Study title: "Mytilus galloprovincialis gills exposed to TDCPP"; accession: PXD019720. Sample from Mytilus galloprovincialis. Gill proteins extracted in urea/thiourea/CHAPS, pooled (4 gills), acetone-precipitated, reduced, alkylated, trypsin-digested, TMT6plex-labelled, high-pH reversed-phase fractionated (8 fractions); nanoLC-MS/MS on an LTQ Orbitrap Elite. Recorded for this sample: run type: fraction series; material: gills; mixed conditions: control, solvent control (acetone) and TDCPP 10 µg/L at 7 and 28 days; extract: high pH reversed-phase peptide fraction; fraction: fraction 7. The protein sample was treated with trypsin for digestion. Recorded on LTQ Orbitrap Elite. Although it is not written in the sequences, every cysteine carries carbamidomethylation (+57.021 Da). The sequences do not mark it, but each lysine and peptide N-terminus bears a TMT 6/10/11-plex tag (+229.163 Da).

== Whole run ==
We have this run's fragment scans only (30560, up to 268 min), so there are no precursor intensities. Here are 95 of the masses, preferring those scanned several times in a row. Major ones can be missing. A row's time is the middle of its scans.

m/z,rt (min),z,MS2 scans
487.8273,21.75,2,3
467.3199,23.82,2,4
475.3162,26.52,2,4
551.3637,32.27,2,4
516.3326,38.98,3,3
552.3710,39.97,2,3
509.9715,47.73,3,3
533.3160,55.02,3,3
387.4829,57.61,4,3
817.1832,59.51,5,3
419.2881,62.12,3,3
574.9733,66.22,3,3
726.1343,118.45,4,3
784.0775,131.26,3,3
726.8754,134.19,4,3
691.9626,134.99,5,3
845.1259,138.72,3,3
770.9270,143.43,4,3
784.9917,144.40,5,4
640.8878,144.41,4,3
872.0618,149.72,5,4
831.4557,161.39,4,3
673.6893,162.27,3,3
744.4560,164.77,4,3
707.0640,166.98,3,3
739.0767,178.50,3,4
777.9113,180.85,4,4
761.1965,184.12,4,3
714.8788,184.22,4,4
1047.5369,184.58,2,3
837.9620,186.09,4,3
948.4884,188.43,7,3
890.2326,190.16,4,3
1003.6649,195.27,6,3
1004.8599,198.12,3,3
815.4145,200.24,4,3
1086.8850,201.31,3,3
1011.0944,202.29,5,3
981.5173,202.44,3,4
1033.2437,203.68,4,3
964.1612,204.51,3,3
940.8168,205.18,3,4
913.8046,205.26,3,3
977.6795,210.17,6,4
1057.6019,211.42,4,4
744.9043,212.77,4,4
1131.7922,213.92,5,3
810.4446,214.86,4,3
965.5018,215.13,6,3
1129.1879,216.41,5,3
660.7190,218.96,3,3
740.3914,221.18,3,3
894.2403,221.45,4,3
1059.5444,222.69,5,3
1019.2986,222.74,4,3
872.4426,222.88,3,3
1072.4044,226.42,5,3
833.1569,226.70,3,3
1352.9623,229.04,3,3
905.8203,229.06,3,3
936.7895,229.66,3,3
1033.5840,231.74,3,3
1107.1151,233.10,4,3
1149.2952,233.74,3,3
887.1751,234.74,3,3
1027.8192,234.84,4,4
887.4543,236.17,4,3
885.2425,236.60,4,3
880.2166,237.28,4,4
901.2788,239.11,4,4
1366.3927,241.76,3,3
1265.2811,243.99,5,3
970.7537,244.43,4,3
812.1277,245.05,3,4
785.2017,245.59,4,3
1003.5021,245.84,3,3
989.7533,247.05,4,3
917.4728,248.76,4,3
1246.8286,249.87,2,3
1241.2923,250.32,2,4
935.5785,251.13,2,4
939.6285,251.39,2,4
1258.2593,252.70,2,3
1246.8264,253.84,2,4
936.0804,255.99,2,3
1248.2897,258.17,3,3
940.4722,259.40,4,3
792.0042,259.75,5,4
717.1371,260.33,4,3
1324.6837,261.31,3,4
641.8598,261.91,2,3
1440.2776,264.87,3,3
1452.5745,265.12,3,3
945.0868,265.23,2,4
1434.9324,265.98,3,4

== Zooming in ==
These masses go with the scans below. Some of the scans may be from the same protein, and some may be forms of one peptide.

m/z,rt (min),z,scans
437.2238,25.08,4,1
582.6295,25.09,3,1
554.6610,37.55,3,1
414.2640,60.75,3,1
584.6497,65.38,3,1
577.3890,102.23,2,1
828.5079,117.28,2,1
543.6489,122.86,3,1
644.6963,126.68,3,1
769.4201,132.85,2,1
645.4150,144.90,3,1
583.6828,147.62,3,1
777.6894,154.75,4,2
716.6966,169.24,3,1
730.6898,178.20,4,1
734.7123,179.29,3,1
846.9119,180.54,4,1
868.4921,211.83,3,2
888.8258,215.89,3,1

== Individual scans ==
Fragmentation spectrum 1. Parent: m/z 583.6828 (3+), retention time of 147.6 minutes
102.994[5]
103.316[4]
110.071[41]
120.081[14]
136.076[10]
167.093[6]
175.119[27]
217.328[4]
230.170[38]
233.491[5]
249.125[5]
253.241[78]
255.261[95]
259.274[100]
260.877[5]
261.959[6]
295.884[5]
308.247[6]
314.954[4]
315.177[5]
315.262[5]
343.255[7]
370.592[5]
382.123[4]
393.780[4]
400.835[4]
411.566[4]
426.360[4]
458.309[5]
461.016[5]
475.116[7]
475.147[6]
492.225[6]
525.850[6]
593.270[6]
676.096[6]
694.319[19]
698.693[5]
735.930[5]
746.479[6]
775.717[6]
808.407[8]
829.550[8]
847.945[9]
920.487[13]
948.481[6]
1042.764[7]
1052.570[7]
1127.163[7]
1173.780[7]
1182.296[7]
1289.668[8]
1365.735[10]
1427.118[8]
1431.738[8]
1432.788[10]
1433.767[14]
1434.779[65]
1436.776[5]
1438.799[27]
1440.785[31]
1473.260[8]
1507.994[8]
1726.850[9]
Proposed sequence: LKELLTTMGER
Confidence: 90%
Fragment assignments: {"175.119": "y1", "492.225": "y4", "593.270": "y5", "694.319": "y6", "920.487": "y8", "343.255": "b1", "829.550": "b3", "315.262": "a1", "230.170": "cleaved tag"}

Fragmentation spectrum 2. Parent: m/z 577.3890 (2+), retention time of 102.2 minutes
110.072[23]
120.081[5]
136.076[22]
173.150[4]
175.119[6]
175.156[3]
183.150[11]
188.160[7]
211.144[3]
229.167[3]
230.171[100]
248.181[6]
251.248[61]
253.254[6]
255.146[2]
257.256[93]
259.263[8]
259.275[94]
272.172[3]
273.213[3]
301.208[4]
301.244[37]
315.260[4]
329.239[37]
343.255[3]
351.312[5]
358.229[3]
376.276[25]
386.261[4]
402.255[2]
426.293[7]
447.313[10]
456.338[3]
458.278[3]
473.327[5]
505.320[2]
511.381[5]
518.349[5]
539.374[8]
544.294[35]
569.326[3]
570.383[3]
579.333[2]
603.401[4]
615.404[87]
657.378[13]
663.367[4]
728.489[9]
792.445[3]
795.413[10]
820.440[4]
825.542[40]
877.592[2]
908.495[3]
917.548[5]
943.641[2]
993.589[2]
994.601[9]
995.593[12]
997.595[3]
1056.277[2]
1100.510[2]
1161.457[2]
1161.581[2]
Proposed sequence: VPIPAAK
Confidence: 99%
Fragment assignments: {"376.276": "y1", "447.313": "y2", "518.349": "y3", "615.404": "y4", "728.489": "y5", "825.542": "y6", "329.239": "b1", "426.293": "b2", "539.374": "b3", "301.244": "a1", "511.381": "a3", "230.171": "cleaved tag"}
Another precursor seems to contribute: QADLYISEGLHPR (3+, m/z 576.65): y1 175.119, y2 272.172, b3 544.294, y5 579.333, b4 657.378, y7 795.413, b5 820.440, y8 908.495

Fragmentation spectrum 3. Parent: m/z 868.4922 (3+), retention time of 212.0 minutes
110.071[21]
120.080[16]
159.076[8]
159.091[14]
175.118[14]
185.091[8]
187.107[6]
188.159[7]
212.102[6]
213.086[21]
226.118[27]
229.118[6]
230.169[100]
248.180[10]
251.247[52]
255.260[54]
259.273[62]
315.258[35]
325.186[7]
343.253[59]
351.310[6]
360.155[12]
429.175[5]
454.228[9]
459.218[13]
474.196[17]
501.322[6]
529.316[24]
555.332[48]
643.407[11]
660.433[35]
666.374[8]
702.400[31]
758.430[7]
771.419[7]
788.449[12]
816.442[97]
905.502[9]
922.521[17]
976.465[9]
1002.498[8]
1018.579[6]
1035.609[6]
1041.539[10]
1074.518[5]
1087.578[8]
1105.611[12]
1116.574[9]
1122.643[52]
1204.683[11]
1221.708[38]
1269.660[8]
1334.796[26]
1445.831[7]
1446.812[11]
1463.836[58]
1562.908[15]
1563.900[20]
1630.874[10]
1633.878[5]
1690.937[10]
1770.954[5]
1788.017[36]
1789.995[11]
Proposed sequence: LPDFNPQVELVSLFDQKR
Confidence: 99%
Fragment assignments: {"175.118": "y1", "660.433": "y3", "922.521": "y5", "1035.609": "y6", "1122.643": "y7", "1221.708": "y8", "1334.796": "y9", "1463.836": "y10", "1562.908": "y11", "1788.017": "y13", "343.253": "b1", "555.332": "b3", "702.400": "b4", "816.442": "b5", "1269.660": "b9", "643.407": "y3-NH3", "758.430": "y4-NH3", "905.502": "y5-NH3", "1018.579": "y6-NH3", "1105.611": "y7-NH3", "1204.683": "y8-NH3", "1445.831": "y10-H2O", "1446.812": "y10-NH3", "315.258": "a1", "788.449": "a5", "185.091": "internal-PD-CO", "187.107": "internal-VS", "212.102": "internal-NP", "213.086": "internal-PD", "226.118": "internal-PQ", "229.118": "internal-VE", "325.186": "internal-PQV", "360.155": "internal-PDF", "454.228": "internal-PQVE", "474.196": "internal-PDFN", "120.080": "immonium F", "230.169": "cleaved tag", "1563.900": "y11 M+1"}

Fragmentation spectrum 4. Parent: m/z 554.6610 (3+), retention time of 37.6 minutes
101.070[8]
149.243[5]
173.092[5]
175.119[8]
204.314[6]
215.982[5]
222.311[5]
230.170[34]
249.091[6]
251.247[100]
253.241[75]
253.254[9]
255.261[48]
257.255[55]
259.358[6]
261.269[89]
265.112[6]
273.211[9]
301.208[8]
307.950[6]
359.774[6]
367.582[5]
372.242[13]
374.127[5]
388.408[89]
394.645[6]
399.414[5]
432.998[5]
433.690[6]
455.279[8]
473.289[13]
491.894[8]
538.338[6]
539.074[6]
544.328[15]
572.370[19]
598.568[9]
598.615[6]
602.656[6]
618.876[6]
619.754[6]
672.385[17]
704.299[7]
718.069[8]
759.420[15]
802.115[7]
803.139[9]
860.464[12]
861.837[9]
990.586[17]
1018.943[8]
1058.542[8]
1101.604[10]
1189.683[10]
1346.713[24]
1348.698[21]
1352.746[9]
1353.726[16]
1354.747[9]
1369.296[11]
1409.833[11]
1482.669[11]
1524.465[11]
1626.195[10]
Proposed sequence: AATAQSTNVGKR
Confidence: 99%
Fragment assignments: {"175.119": "y1", "990.586": "y7", "1189.683": "y9", "301.208": "b1", "372.242": "b2", "473.289": "b3", "544.328": "b4", "672.385": "b5", "759.420": "b6", "860.464": "b7", "572.370": "y3-NH3", "455.279": "b3-H2O", "273.211": "a1", "101.070": "immonium Q", "230.170": "cleaved tag"}

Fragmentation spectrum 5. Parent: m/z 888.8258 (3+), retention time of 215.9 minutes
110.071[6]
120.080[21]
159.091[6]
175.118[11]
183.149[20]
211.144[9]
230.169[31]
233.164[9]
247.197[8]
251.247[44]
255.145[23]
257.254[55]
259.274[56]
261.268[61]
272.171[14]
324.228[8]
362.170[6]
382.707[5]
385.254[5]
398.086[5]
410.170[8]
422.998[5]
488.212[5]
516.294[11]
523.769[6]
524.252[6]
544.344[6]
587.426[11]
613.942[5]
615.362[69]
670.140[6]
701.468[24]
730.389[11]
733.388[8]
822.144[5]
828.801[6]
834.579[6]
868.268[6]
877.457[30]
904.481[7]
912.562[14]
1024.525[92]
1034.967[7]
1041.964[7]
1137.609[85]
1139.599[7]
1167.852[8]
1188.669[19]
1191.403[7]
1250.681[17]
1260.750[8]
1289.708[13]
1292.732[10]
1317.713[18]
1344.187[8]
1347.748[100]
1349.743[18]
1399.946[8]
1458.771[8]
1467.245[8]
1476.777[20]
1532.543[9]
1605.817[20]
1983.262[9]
Proposed sequence: KNPNFEEPILFFDVMLPR
Confidence: 99%
Fragment assignments: {"175.118": "y1", "272.171": "y2", "385.254": "y3", "516.294": "y4", "615.362": "y5", "730.389": "y6", "877.457": "y7", "1024.525": "y8", "1137.609": "y9", "1250.681": "y10", "1347.748": "y11", "1476.777": "y12", "1605.817": "y13", "587.426": "b1", "701.468": "b2", "912.562": "b4", "1188.669": "b6", "1317.713": "b7", "255.145": "y2-NH3", "1458.771": "y12-H2O", "183.149": "internal-PI-CO", "211.144": "internal-PI", "324.228": "internal-PIL", "362.170": "internal-FDV", "410.170": "internal-FFD", "488.212": "internal-PNFE", "733.388": "internal-PILFFD", "120.080": "immonium F", "230.169": "cleaved tag"}

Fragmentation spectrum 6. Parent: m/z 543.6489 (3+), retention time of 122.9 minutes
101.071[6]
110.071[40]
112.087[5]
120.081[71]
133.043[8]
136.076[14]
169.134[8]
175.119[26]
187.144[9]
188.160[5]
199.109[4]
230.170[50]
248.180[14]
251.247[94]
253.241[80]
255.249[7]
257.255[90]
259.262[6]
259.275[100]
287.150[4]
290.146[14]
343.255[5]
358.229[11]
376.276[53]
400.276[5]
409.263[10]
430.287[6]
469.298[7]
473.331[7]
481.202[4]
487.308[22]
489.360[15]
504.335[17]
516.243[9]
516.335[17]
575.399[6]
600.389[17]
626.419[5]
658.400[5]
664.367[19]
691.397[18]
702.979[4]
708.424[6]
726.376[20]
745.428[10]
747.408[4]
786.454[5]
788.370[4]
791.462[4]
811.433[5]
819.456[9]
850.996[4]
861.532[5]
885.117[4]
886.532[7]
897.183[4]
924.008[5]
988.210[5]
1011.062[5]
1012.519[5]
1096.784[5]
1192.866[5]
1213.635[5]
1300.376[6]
Proposed sequence: GISLFRPIPEDR
Confidence: 99%
Fragment assignments: {"175.119": "y1", "290.146": "y2", "516.243": "y4", "726.376": "y6", "400.276": "b2", "487.308": "b3", "600.389": "b4", "1012.519": "y8-NH3", "469.298": "b3-H2O", "886.532": "b6-NH3", "112.087": "immonium R-NH3", "120.081": "immonium F", "230.170": "cleaved tag"}

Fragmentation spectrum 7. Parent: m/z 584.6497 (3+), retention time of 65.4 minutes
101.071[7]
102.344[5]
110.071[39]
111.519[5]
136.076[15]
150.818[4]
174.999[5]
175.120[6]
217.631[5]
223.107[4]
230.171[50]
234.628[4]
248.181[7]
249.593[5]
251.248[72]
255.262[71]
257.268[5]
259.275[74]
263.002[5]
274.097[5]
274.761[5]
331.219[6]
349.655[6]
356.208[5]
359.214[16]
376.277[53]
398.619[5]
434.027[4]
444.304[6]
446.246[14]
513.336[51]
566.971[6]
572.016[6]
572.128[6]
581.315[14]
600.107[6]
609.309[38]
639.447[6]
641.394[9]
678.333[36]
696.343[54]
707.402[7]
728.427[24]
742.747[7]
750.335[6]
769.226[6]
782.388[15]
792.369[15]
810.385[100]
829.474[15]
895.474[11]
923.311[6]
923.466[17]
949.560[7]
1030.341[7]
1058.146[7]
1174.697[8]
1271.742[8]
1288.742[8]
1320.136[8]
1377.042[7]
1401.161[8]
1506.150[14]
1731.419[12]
Proposed sequence: ESYSNLTSQHK
Confidence: 99%
Fragment assignments: {"376.277": "y1", "513.336": "y2", "641.394": "y3", "728.427": "y4", "829.474": "y5", "359.214": "b1", "446.246": "b2", "609.309": "b3", "696.343": "b4", "810.385": "b5", "923.466": "b6", "356.208": "y4-NH3^2+", "678.333": "b4-H2O", "792.369": "b5-H2O", "331.219": "a1", "581.315": "a3", "782.388": "a5", "895.474": "a6", "101.071": "immonium Q", "110.071": "immonium H", "136.076": "immonium Y", "230.171": "cleaved tag"}

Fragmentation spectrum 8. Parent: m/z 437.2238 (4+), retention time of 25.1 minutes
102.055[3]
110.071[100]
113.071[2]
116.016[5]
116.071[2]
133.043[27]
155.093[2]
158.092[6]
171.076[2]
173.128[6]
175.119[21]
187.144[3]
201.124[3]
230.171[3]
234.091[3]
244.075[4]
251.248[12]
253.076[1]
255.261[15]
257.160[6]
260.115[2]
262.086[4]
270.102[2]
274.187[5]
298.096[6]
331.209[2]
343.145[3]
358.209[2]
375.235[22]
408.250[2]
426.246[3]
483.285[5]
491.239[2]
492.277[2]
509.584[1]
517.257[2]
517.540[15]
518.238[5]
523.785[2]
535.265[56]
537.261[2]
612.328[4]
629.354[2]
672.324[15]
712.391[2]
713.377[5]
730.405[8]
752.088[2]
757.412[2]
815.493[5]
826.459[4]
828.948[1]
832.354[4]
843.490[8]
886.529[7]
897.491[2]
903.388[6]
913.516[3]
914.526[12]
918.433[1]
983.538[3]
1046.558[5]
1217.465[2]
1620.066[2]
Proposed sequence: RNETIACHCTVR
Confidence: 99%
Fragment assignments: {"175.119": "y1", "274.187": "y2", "375.235": "y3", "535.265": "y4", "672.324": "y5", "832.354": "y6", "903.388": "y7", "629.354": "b3", "730.405": "b4", "843.490": "b5", "914.526": "b6", "158.092": "y1-NH3", "257.160": "y2-NH3", "358.209": "y3-NH3", "517.257": "y4-H2O", "518.238": "y4-NH3", "483.285": "b2-NH3", "612.328": "b3-NH3", "712.391": "b4-H2O", "713.377": "b4-NH3", "826.459": "b5-NH3", "897.491": "b6-NH3", "815.493": "a5", "886.529": "a6", "173.128": "internal-TV-CO", "201.124": "internal-TV", "234.091": "internal-CT-CO", "244.075": "internal-CT-H2O", "262.086": "internal-CT", "270.102": "internal-CH-CO", "298.096": "internal-CH", "102.055": "immonium E", "110.071": "immonium H", "133.043": "immonium C(cam)", "230.171": "cleaved tag"}

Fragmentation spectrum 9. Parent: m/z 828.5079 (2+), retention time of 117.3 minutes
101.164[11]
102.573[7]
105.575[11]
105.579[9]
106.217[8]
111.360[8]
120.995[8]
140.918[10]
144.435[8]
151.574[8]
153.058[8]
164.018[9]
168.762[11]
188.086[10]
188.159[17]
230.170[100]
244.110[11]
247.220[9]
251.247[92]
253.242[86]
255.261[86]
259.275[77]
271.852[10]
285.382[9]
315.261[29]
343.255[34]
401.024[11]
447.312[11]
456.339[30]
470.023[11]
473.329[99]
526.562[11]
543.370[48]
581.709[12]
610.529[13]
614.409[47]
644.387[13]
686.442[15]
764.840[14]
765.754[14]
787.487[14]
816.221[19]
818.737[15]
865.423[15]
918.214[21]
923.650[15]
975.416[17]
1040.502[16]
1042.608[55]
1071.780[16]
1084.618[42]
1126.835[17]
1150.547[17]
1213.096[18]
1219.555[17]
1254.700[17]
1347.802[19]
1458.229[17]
Proposed sequence: ILSAPTGTNVPK
Confidence: 99%
Fragment assignments: {"473.329": "y2", "686.442": "y4", "787.487": "y5", "1042.608": "y8", "343.255": "b1", "456.339": "b2", "543.370": "b3", "614.409": "b4", "1084.618": "b9", "315.261": "a1", "230.170": "cleaved tag"}

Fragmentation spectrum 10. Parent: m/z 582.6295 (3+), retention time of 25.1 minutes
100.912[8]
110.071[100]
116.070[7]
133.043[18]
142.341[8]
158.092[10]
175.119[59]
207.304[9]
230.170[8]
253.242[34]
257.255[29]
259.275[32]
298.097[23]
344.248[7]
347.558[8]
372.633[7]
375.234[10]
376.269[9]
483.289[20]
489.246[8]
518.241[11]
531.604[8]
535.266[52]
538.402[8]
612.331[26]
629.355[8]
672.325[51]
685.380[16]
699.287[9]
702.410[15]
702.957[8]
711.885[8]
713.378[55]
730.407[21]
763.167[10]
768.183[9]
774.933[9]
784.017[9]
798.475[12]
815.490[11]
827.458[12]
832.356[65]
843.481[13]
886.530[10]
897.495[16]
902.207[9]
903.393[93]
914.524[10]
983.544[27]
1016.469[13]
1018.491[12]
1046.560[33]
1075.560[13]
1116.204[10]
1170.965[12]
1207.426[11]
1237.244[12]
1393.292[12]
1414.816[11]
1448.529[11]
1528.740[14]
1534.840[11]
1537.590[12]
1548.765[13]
Same neutral mass as scan 8, at another charge and at about the same time. Recurring here: that scan's b5, b6, y1, y3, y4, y5, y6 and y7.
Proposed sequence: RNETIACHCTVR
Confidence: 99%
Fragment assignments: {"175.119": "y1", "375.234": "y3", "535.266": "y4", "672.325": "y5", "832.356": "y6", "903.393": "y7", "1016.469": "y8", "629.355": "b3", "730.407": "b4", "843.481": "b5", "914.524": "b6", "158.092": "y1-NH3", "518.241": "y4-NH3", "483.289": "b2-NH3", "612.331": "b3-NH3", "713.378": "b4-NH3", "897.495": "b6-NH3", "702.410": "a4", "815.490": "a5", "886.530": "a6", "298.097": "internal-CH", "110.071": "immonium H", "133.043": "immonium C(cam)", "230.170": "cleaved tag"}

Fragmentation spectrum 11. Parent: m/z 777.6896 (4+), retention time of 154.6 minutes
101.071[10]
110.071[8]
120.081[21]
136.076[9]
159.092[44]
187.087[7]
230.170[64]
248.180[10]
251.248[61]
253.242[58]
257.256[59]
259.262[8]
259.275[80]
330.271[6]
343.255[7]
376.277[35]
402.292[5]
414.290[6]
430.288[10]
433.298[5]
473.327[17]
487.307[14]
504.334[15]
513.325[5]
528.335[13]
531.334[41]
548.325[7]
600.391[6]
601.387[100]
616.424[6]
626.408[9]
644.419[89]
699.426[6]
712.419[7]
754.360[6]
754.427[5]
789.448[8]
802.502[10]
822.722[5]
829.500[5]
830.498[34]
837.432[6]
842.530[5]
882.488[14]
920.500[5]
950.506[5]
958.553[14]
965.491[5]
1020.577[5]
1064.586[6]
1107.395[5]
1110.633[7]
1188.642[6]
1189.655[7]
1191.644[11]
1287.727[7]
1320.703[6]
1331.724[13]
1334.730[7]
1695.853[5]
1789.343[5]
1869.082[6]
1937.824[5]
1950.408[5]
Proposed sequence: SITLWQTEQSNDKYLLQPQK
Confidence: 99%
Fragment assignments: {"376.277": "y1", "504.334": "y2", "601.387": "y3", "842.530": "y5", "430.288": "b2", "531.334": "b3", "644.419": "b4", "830.498": "b5", "958.553": "b6", "1188.642": "b8", "487.307": "y2-NH3", "712.419": "y4-NH3", "513.325": "b3-H2O", "626.408": "b4-H2O", "402.292": "a2", "616.424": "a4", "802.502": "a5", "101.071": "immonium Q", "136.076": "immonium Y", "159.092": "immonium W", "230.170": "cleaved tag", "1189.655": "b8 M+1"}

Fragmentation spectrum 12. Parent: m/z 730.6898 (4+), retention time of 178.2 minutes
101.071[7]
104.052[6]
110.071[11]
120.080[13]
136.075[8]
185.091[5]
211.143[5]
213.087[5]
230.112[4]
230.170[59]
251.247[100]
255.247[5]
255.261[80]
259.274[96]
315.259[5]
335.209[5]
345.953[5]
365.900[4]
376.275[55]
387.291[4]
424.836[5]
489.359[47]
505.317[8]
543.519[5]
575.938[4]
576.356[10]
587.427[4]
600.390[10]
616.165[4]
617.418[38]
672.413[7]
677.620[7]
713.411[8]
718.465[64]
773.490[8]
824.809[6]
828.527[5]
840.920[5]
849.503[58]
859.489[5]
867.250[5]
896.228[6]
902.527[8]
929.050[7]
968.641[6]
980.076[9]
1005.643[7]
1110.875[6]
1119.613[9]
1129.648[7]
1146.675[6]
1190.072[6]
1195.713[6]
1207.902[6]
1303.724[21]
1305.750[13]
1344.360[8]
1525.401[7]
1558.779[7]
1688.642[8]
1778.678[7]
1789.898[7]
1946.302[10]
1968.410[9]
Proposed sequence: KADEINKLEQTIMTQLK
Confidence: 99%
Fragment assignments: {"376.275": "y1", "489.359": "y2", "617.418": "y3", "718.465": "y4", "849.503": "y5", "587.427": "b1", "773.490": "b3", "902.527": "b4", "1129.648": "b6", "929.050": "b10^2+", "600.390": "y3-NH3", "101.071": "immonium Q", "104.052": "immonium M", "230.170": "cleaved tag"}

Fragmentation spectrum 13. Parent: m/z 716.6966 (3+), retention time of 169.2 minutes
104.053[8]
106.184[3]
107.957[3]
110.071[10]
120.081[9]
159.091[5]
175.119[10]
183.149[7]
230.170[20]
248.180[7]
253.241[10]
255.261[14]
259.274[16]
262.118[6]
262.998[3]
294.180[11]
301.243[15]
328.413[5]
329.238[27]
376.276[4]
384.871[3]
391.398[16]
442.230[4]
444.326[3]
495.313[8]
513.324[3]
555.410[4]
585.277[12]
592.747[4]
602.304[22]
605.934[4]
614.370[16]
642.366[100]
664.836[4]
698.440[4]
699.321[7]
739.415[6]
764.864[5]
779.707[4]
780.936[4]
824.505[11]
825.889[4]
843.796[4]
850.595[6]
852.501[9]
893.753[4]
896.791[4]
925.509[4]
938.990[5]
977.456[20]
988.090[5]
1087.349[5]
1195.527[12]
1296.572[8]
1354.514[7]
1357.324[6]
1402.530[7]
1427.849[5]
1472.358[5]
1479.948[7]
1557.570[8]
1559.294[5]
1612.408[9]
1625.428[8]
Proposed sequence: VPSEPITSMNFNPGSWR
Confidence: 99%
Fragment assignments: {"175.119": "y1", "602.304": "y5", "977.456": "y8", "1195.527": "y10", "1296.572": "y11", "329.238": "b1", "513.324": "b3", "642.366": "b4", "739.415": "b5", "852.501": "b6", "585.277": "y5-NH3", "699.321": "y6-NH3", "495.313": "b3-H2O", "301.243": "a1", "614.370": "a4", "824.505": "a6", "262.118": "internal-NF", "104.053": "immonium M", "120.081": "immonium F", "159.091": "immonium W", "230.170": "cleaved tag"}

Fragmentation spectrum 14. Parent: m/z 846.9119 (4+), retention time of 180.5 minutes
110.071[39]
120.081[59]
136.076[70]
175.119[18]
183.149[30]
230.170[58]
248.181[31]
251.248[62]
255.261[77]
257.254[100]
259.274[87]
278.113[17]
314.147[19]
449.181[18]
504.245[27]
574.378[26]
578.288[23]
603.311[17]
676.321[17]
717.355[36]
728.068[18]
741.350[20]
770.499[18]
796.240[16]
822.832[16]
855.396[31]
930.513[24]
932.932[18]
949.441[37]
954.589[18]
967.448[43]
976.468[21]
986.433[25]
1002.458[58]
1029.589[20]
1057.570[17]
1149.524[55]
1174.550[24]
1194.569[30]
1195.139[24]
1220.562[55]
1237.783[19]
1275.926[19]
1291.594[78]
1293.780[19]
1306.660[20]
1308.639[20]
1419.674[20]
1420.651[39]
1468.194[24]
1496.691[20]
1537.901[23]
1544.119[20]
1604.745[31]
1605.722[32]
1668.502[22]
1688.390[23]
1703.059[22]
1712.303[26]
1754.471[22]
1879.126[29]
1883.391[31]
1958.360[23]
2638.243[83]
Proposed sequence: NCVNYSLNNPIYVGQQAAFFNYSTSQR
Confidence: 99%
Fragment assignments: {"175.119": "y1", "578.288": "y5", "741.350": "y6", "855.396": "y7", "1002.458": "y8", "1149.524": "y9", "1220.562": "y10", "1291.594": "y11", "1419.674": "y12", "1604.745": "y14", "504.245": "b2", "603.311": "b3", "717.355": "b4", "967.448": "b6", "1194.569": "b8", "1308.639": "b9", "949.441": "b6-H2O", "314.147": "internal-GQQ", "120.081": "immonium F", "136.076": "immonium Y", "230.170": "cleaved tag"}

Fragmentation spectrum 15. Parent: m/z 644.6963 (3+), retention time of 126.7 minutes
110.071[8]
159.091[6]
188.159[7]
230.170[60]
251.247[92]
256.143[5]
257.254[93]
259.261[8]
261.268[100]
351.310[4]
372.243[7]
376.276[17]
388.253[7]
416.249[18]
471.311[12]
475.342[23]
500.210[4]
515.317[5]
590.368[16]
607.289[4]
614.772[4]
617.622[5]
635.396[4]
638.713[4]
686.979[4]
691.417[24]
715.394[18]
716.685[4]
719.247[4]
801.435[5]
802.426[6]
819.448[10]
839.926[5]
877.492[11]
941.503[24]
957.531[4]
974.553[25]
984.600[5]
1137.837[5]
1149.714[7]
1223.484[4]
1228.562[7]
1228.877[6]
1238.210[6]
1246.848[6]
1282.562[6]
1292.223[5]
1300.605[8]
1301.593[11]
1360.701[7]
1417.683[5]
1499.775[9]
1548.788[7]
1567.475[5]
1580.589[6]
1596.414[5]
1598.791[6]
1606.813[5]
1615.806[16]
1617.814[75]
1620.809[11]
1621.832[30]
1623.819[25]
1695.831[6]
Proposed sequence: WVEASRPWTDVK
Confidence: 99%
Fragment assignments: {"376.276": "y1", "475.342": "y2", "590.368": "y3", "691.417": "y4", "877.492": "y5", "974.553": "y6", "416.249": "b1", "515.317": "b2", "715.394": "b4", "802.426": "b5", "957.531": "y6-NH3", "941.503": "b6-NH3", "388.253": "a1", "500.210": "internal-PWTD", "159.091": "immonium W", "230.170": "cleaved tag"}

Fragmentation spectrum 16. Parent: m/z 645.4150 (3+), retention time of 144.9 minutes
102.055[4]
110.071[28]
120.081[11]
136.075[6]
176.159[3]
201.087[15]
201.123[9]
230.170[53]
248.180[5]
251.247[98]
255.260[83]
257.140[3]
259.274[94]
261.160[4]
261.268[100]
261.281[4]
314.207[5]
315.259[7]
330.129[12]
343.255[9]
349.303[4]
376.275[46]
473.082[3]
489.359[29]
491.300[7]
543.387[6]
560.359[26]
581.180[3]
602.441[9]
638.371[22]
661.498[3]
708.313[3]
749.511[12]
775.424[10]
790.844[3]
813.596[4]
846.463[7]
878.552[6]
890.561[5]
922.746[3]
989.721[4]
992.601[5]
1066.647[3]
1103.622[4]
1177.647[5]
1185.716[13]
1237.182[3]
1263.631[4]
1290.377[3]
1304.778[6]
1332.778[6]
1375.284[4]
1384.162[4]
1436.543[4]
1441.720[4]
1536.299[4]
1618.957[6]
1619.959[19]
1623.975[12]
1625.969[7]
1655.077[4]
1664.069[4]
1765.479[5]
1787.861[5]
Proposed sequence: IKIENEFLIK
Confidence: 99%
Fragment assignments: {"376.275": "y1", "489.359": "y2", "602.441": "y3", "749.511": "y4", "878.552": "y5", "992.601": "y6", "343.255": "b1", "813.596": "b3", "1185.716": "b6", "1332.778": "b7", "1103.622": "y7-H2O", "315.259": "a1", "102.055": "immonium E", "120.081": "immonium F", "230.170": "cleaved tag"}

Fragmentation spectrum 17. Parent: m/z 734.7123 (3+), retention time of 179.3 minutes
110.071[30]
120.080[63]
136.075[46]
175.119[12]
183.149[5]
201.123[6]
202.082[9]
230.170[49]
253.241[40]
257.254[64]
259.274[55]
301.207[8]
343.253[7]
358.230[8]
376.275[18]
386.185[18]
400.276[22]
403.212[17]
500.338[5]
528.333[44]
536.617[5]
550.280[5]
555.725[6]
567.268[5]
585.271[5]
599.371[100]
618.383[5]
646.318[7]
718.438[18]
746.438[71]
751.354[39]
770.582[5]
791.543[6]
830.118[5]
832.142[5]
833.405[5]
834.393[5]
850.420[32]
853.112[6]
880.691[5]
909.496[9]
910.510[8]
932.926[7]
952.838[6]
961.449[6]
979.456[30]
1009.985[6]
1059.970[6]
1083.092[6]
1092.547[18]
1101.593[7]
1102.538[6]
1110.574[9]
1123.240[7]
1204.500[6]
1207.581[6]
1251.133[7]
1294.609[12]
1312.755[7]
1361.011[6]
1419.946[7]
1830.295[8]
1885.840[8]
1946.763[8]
Proposed sequence: AVQAFYSNLEVSNFPMR
Confidence: 99%
Fragment assignments: {"175.119": "y1", "403.212": "y3", "550.280": "y4", "751.354": "y6", "850.420": "y7", "979.456": "y8", "1092.547": "y9", "301.207": "b1", "400.276": "b2", "528.333": "b3", "599.371": "b4", "746.438": "b5", "909.496": "b6", "1110.574": "b8", "386.185": "y3-NH3", "961.449": "y8-H2O", "500.338": "a3", "202.082": "internal-SN", "120.080": "immonium F", "136.075": "immonium Y", "230.170": "cleaved tag"}

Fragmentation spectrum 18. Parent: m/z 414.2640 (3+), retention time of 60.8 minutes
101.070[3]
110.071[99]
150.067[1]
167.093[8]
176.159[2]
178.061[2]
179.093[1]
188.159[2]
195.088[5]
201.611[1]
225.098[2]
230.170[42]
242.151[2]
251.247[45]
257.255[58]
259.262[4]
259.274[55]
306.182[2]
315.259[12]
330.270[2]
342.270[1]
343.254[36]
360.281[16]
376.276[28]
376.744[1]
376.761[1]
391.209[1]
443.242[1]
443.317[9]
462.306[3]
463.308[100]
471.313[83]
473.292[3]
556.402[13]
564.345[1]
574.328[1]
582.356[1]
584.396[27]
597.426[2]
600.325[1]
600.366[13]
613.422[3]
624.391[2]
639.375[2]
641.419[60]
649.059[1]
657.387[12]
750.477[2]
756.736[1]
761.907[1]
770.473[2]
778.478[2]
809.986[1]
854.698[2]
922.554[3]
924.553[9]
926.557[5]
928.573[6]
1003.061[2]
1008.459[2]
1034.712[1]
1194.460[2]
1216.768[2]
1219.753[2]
Proposed sequence: LQLGHSK
Confidence: 99%
Fragment assignments: {"376.276": "y1", "463.308": "y2", "600.366": "y3", "657.387": "y4", "770.473": "y5", "343.254": "b1", "471.313": "b2", "584.396": "b3", "641.419": "b4", "778.478": "b5", "582.356": "y3-H2O", "639.375": "y4-H2O", "624.391": "b4-NH3", "315.259": "a1", "443.317": "a2", "556.402": "a3", "613.422": "a4", "167.093": "internal-GH-CO", "195.088": "internal-GH", "225.098": "internal-HS", "242.151": "internal-QL", "101.070": "immonium Q", "110.071": "immonium H", "230.170": "cleaved tag"}

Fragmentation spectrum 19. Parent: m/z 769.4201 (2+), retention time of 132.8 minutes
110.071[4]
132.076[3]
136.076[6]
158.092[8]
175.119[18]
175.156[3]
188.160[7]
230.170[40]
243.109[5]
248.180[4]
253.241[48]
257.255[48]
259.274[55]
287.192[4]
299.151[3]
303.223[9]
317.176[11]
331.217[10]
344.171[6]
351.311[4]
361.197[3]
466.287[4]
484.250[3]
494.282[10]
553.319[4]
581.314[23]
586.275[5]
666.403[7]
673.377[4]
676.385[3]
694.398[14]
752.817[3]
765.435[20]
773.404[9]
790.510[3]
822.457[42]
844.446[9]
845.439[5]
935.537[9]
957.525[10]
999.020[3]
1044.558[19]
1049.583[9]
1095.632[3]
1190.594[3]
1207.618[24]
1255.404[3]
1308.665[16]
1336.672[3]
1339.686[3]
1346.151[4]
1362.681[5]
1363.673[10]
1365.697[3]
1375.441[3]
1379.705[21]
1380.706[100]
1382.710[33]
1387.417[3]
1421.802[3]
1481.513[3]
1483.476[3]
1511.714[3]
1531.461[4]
Proposed sequence: TYSIAGINQWR
Confidence: 99%
Fragment assignments: {"175.119": "y1", "361.197": "y2", "773.404": "y6", "844.446": "y7", "957.525": "y8", "1044.558": "y9", "1207.618": "y10", "331.217": "b1", "494.282": "b2", "581.314": "b3", "694.398": "b4", "765.435": "b5", "822.457": "b6", "935.537": "b7", "1049.583": "b8", "158.092": "y1-NH3", "344.171": "y2-NH3", "586.275": "y4-NH3", "1190.594": "y10-NH3", "676.385": "b4-H2O", "303.223": "a1", "466.287": "a2", "553.319": "a3", "666.403": "a4", "136.076": "immonium Y", "230.170": "cleaved tag"}

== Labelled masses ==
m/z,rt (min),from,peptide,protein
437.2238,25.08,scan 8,RNETIACHCTVR,Large subunit ribosomal protein L11e (A0A8B6DFD0)
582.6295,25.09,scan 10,RNETIACHCTVR,Large subunit ribosomal protein L11e (A0A8B6DFD0)
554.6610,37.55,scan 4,AATAQSTNVGKR,Myosin regulatory light chain 12 (A0A8B6GSF4)
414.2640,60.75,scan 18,LQLGHSK,Heterogeneous nuclear ribonucleoprotein L (A0A8B6DVD9)
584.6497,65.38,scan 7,ESYSNLTSQHK,Uncharacterized protein (A0A8B6FAB5)
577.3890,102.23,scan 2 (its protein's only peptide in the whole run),VPIPAAK,MG_TARBP2 (A0A140H124) (rests on one peptide)
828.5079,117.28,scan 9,ILSAPTGTNVPK,Uncharacterized protein (A0A8B6FAB5)
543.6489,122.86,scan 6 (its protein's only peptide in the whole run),GISLFRPIPEDR,DUF229 domain containing protein (A0A8B6CPQ7) (rests on one peptide)
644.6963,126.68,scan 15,WVEASRPWTDVK,C2 domain-containing protein (A0A8B6FZ76)
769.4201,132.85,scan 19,TYSIAGINQWR,C2 domain-containing protein (A0A8B6FZ76)
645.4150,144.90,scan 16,IKIENEFLIK,Cilia- and flagella-associated protein 43 (A0A8B6DYY6)
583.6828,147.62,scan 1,LKELLTTMGER,Myosin regulatory light chain 12 (A0A8B6GSF4)
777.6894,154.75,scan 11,SITLWQTEQSNDKYLLQPQK,Cilia- and flagella-associated protein 43 (A0A8B6DYY6)
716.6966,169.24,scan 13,VPSEPITSMNFNPGSWR,Cilia- and flagella-associated protein 43 (A0A8B6DYY6)
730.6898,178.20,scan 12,KADEINKLEQTIMTQLK,Cilia- and flagella-associated protein 43 (A0A8B6DYY6)
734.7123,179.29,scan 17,AVQAFYSNLEVSNFPMR,Cilia- and flagella-associated protein 43 (A0A8B6DYY6)
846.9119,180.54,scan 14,NCVNYSLNNPIYVGQQAAFFNYSTSQR,Heterogeneous nuclear ribonucleoprotein L (A0A8B6DVD9)
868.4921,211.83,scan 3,LPDFNPQVELVSLFDQKR,C2 domain-containing protein (A0A8B6FZ76)
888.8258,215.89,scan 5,KNPNFEEPILFFDVMLPR,C2 domain-containing protein (A0A8B6FZ76)

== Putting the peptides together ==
- Scans 1 and 4: 2 peptides of Myosin regulatory light chain 12 (MGAL_10B019163, A0A8B6GSF4). These scans cover residues 12-23 and 143-153 of its 190 residues.
- Scans 3, 5, 15 and 19: 4 peptides of C2 domain-containing protein (MGAL_10B067015, A0A8B6FZ76). These scans cover residues 351-362, 728-745, 1041-1051 and 1308-1325 of its 1446 residues.
- Scans 7 and 9: 2 peptides of Uncharacterized protein (MGAL_10B050456, A0A8B6FAB5). These scans cover residues 220-231 and 246-256 of its 514 residues.
- Scans 11, 12, 13, 16 and 17: 5 peptides of Cilia- and flagella-associated protein 43 (MGAL_10B058930, A0A8B6DYY6). These scans cover residues 138-154, 163-182, 959-975, 1444-1453 and 1609-1625 of its 1732 residues.
- Scans 14 and 18: 2 peptides of Heterogeneous nuclear ribonucleoprotein L (MGAL_10B087621, A0A8B6DVD9). These scans cover residues 81-107 and 457-463 of its 628 residues.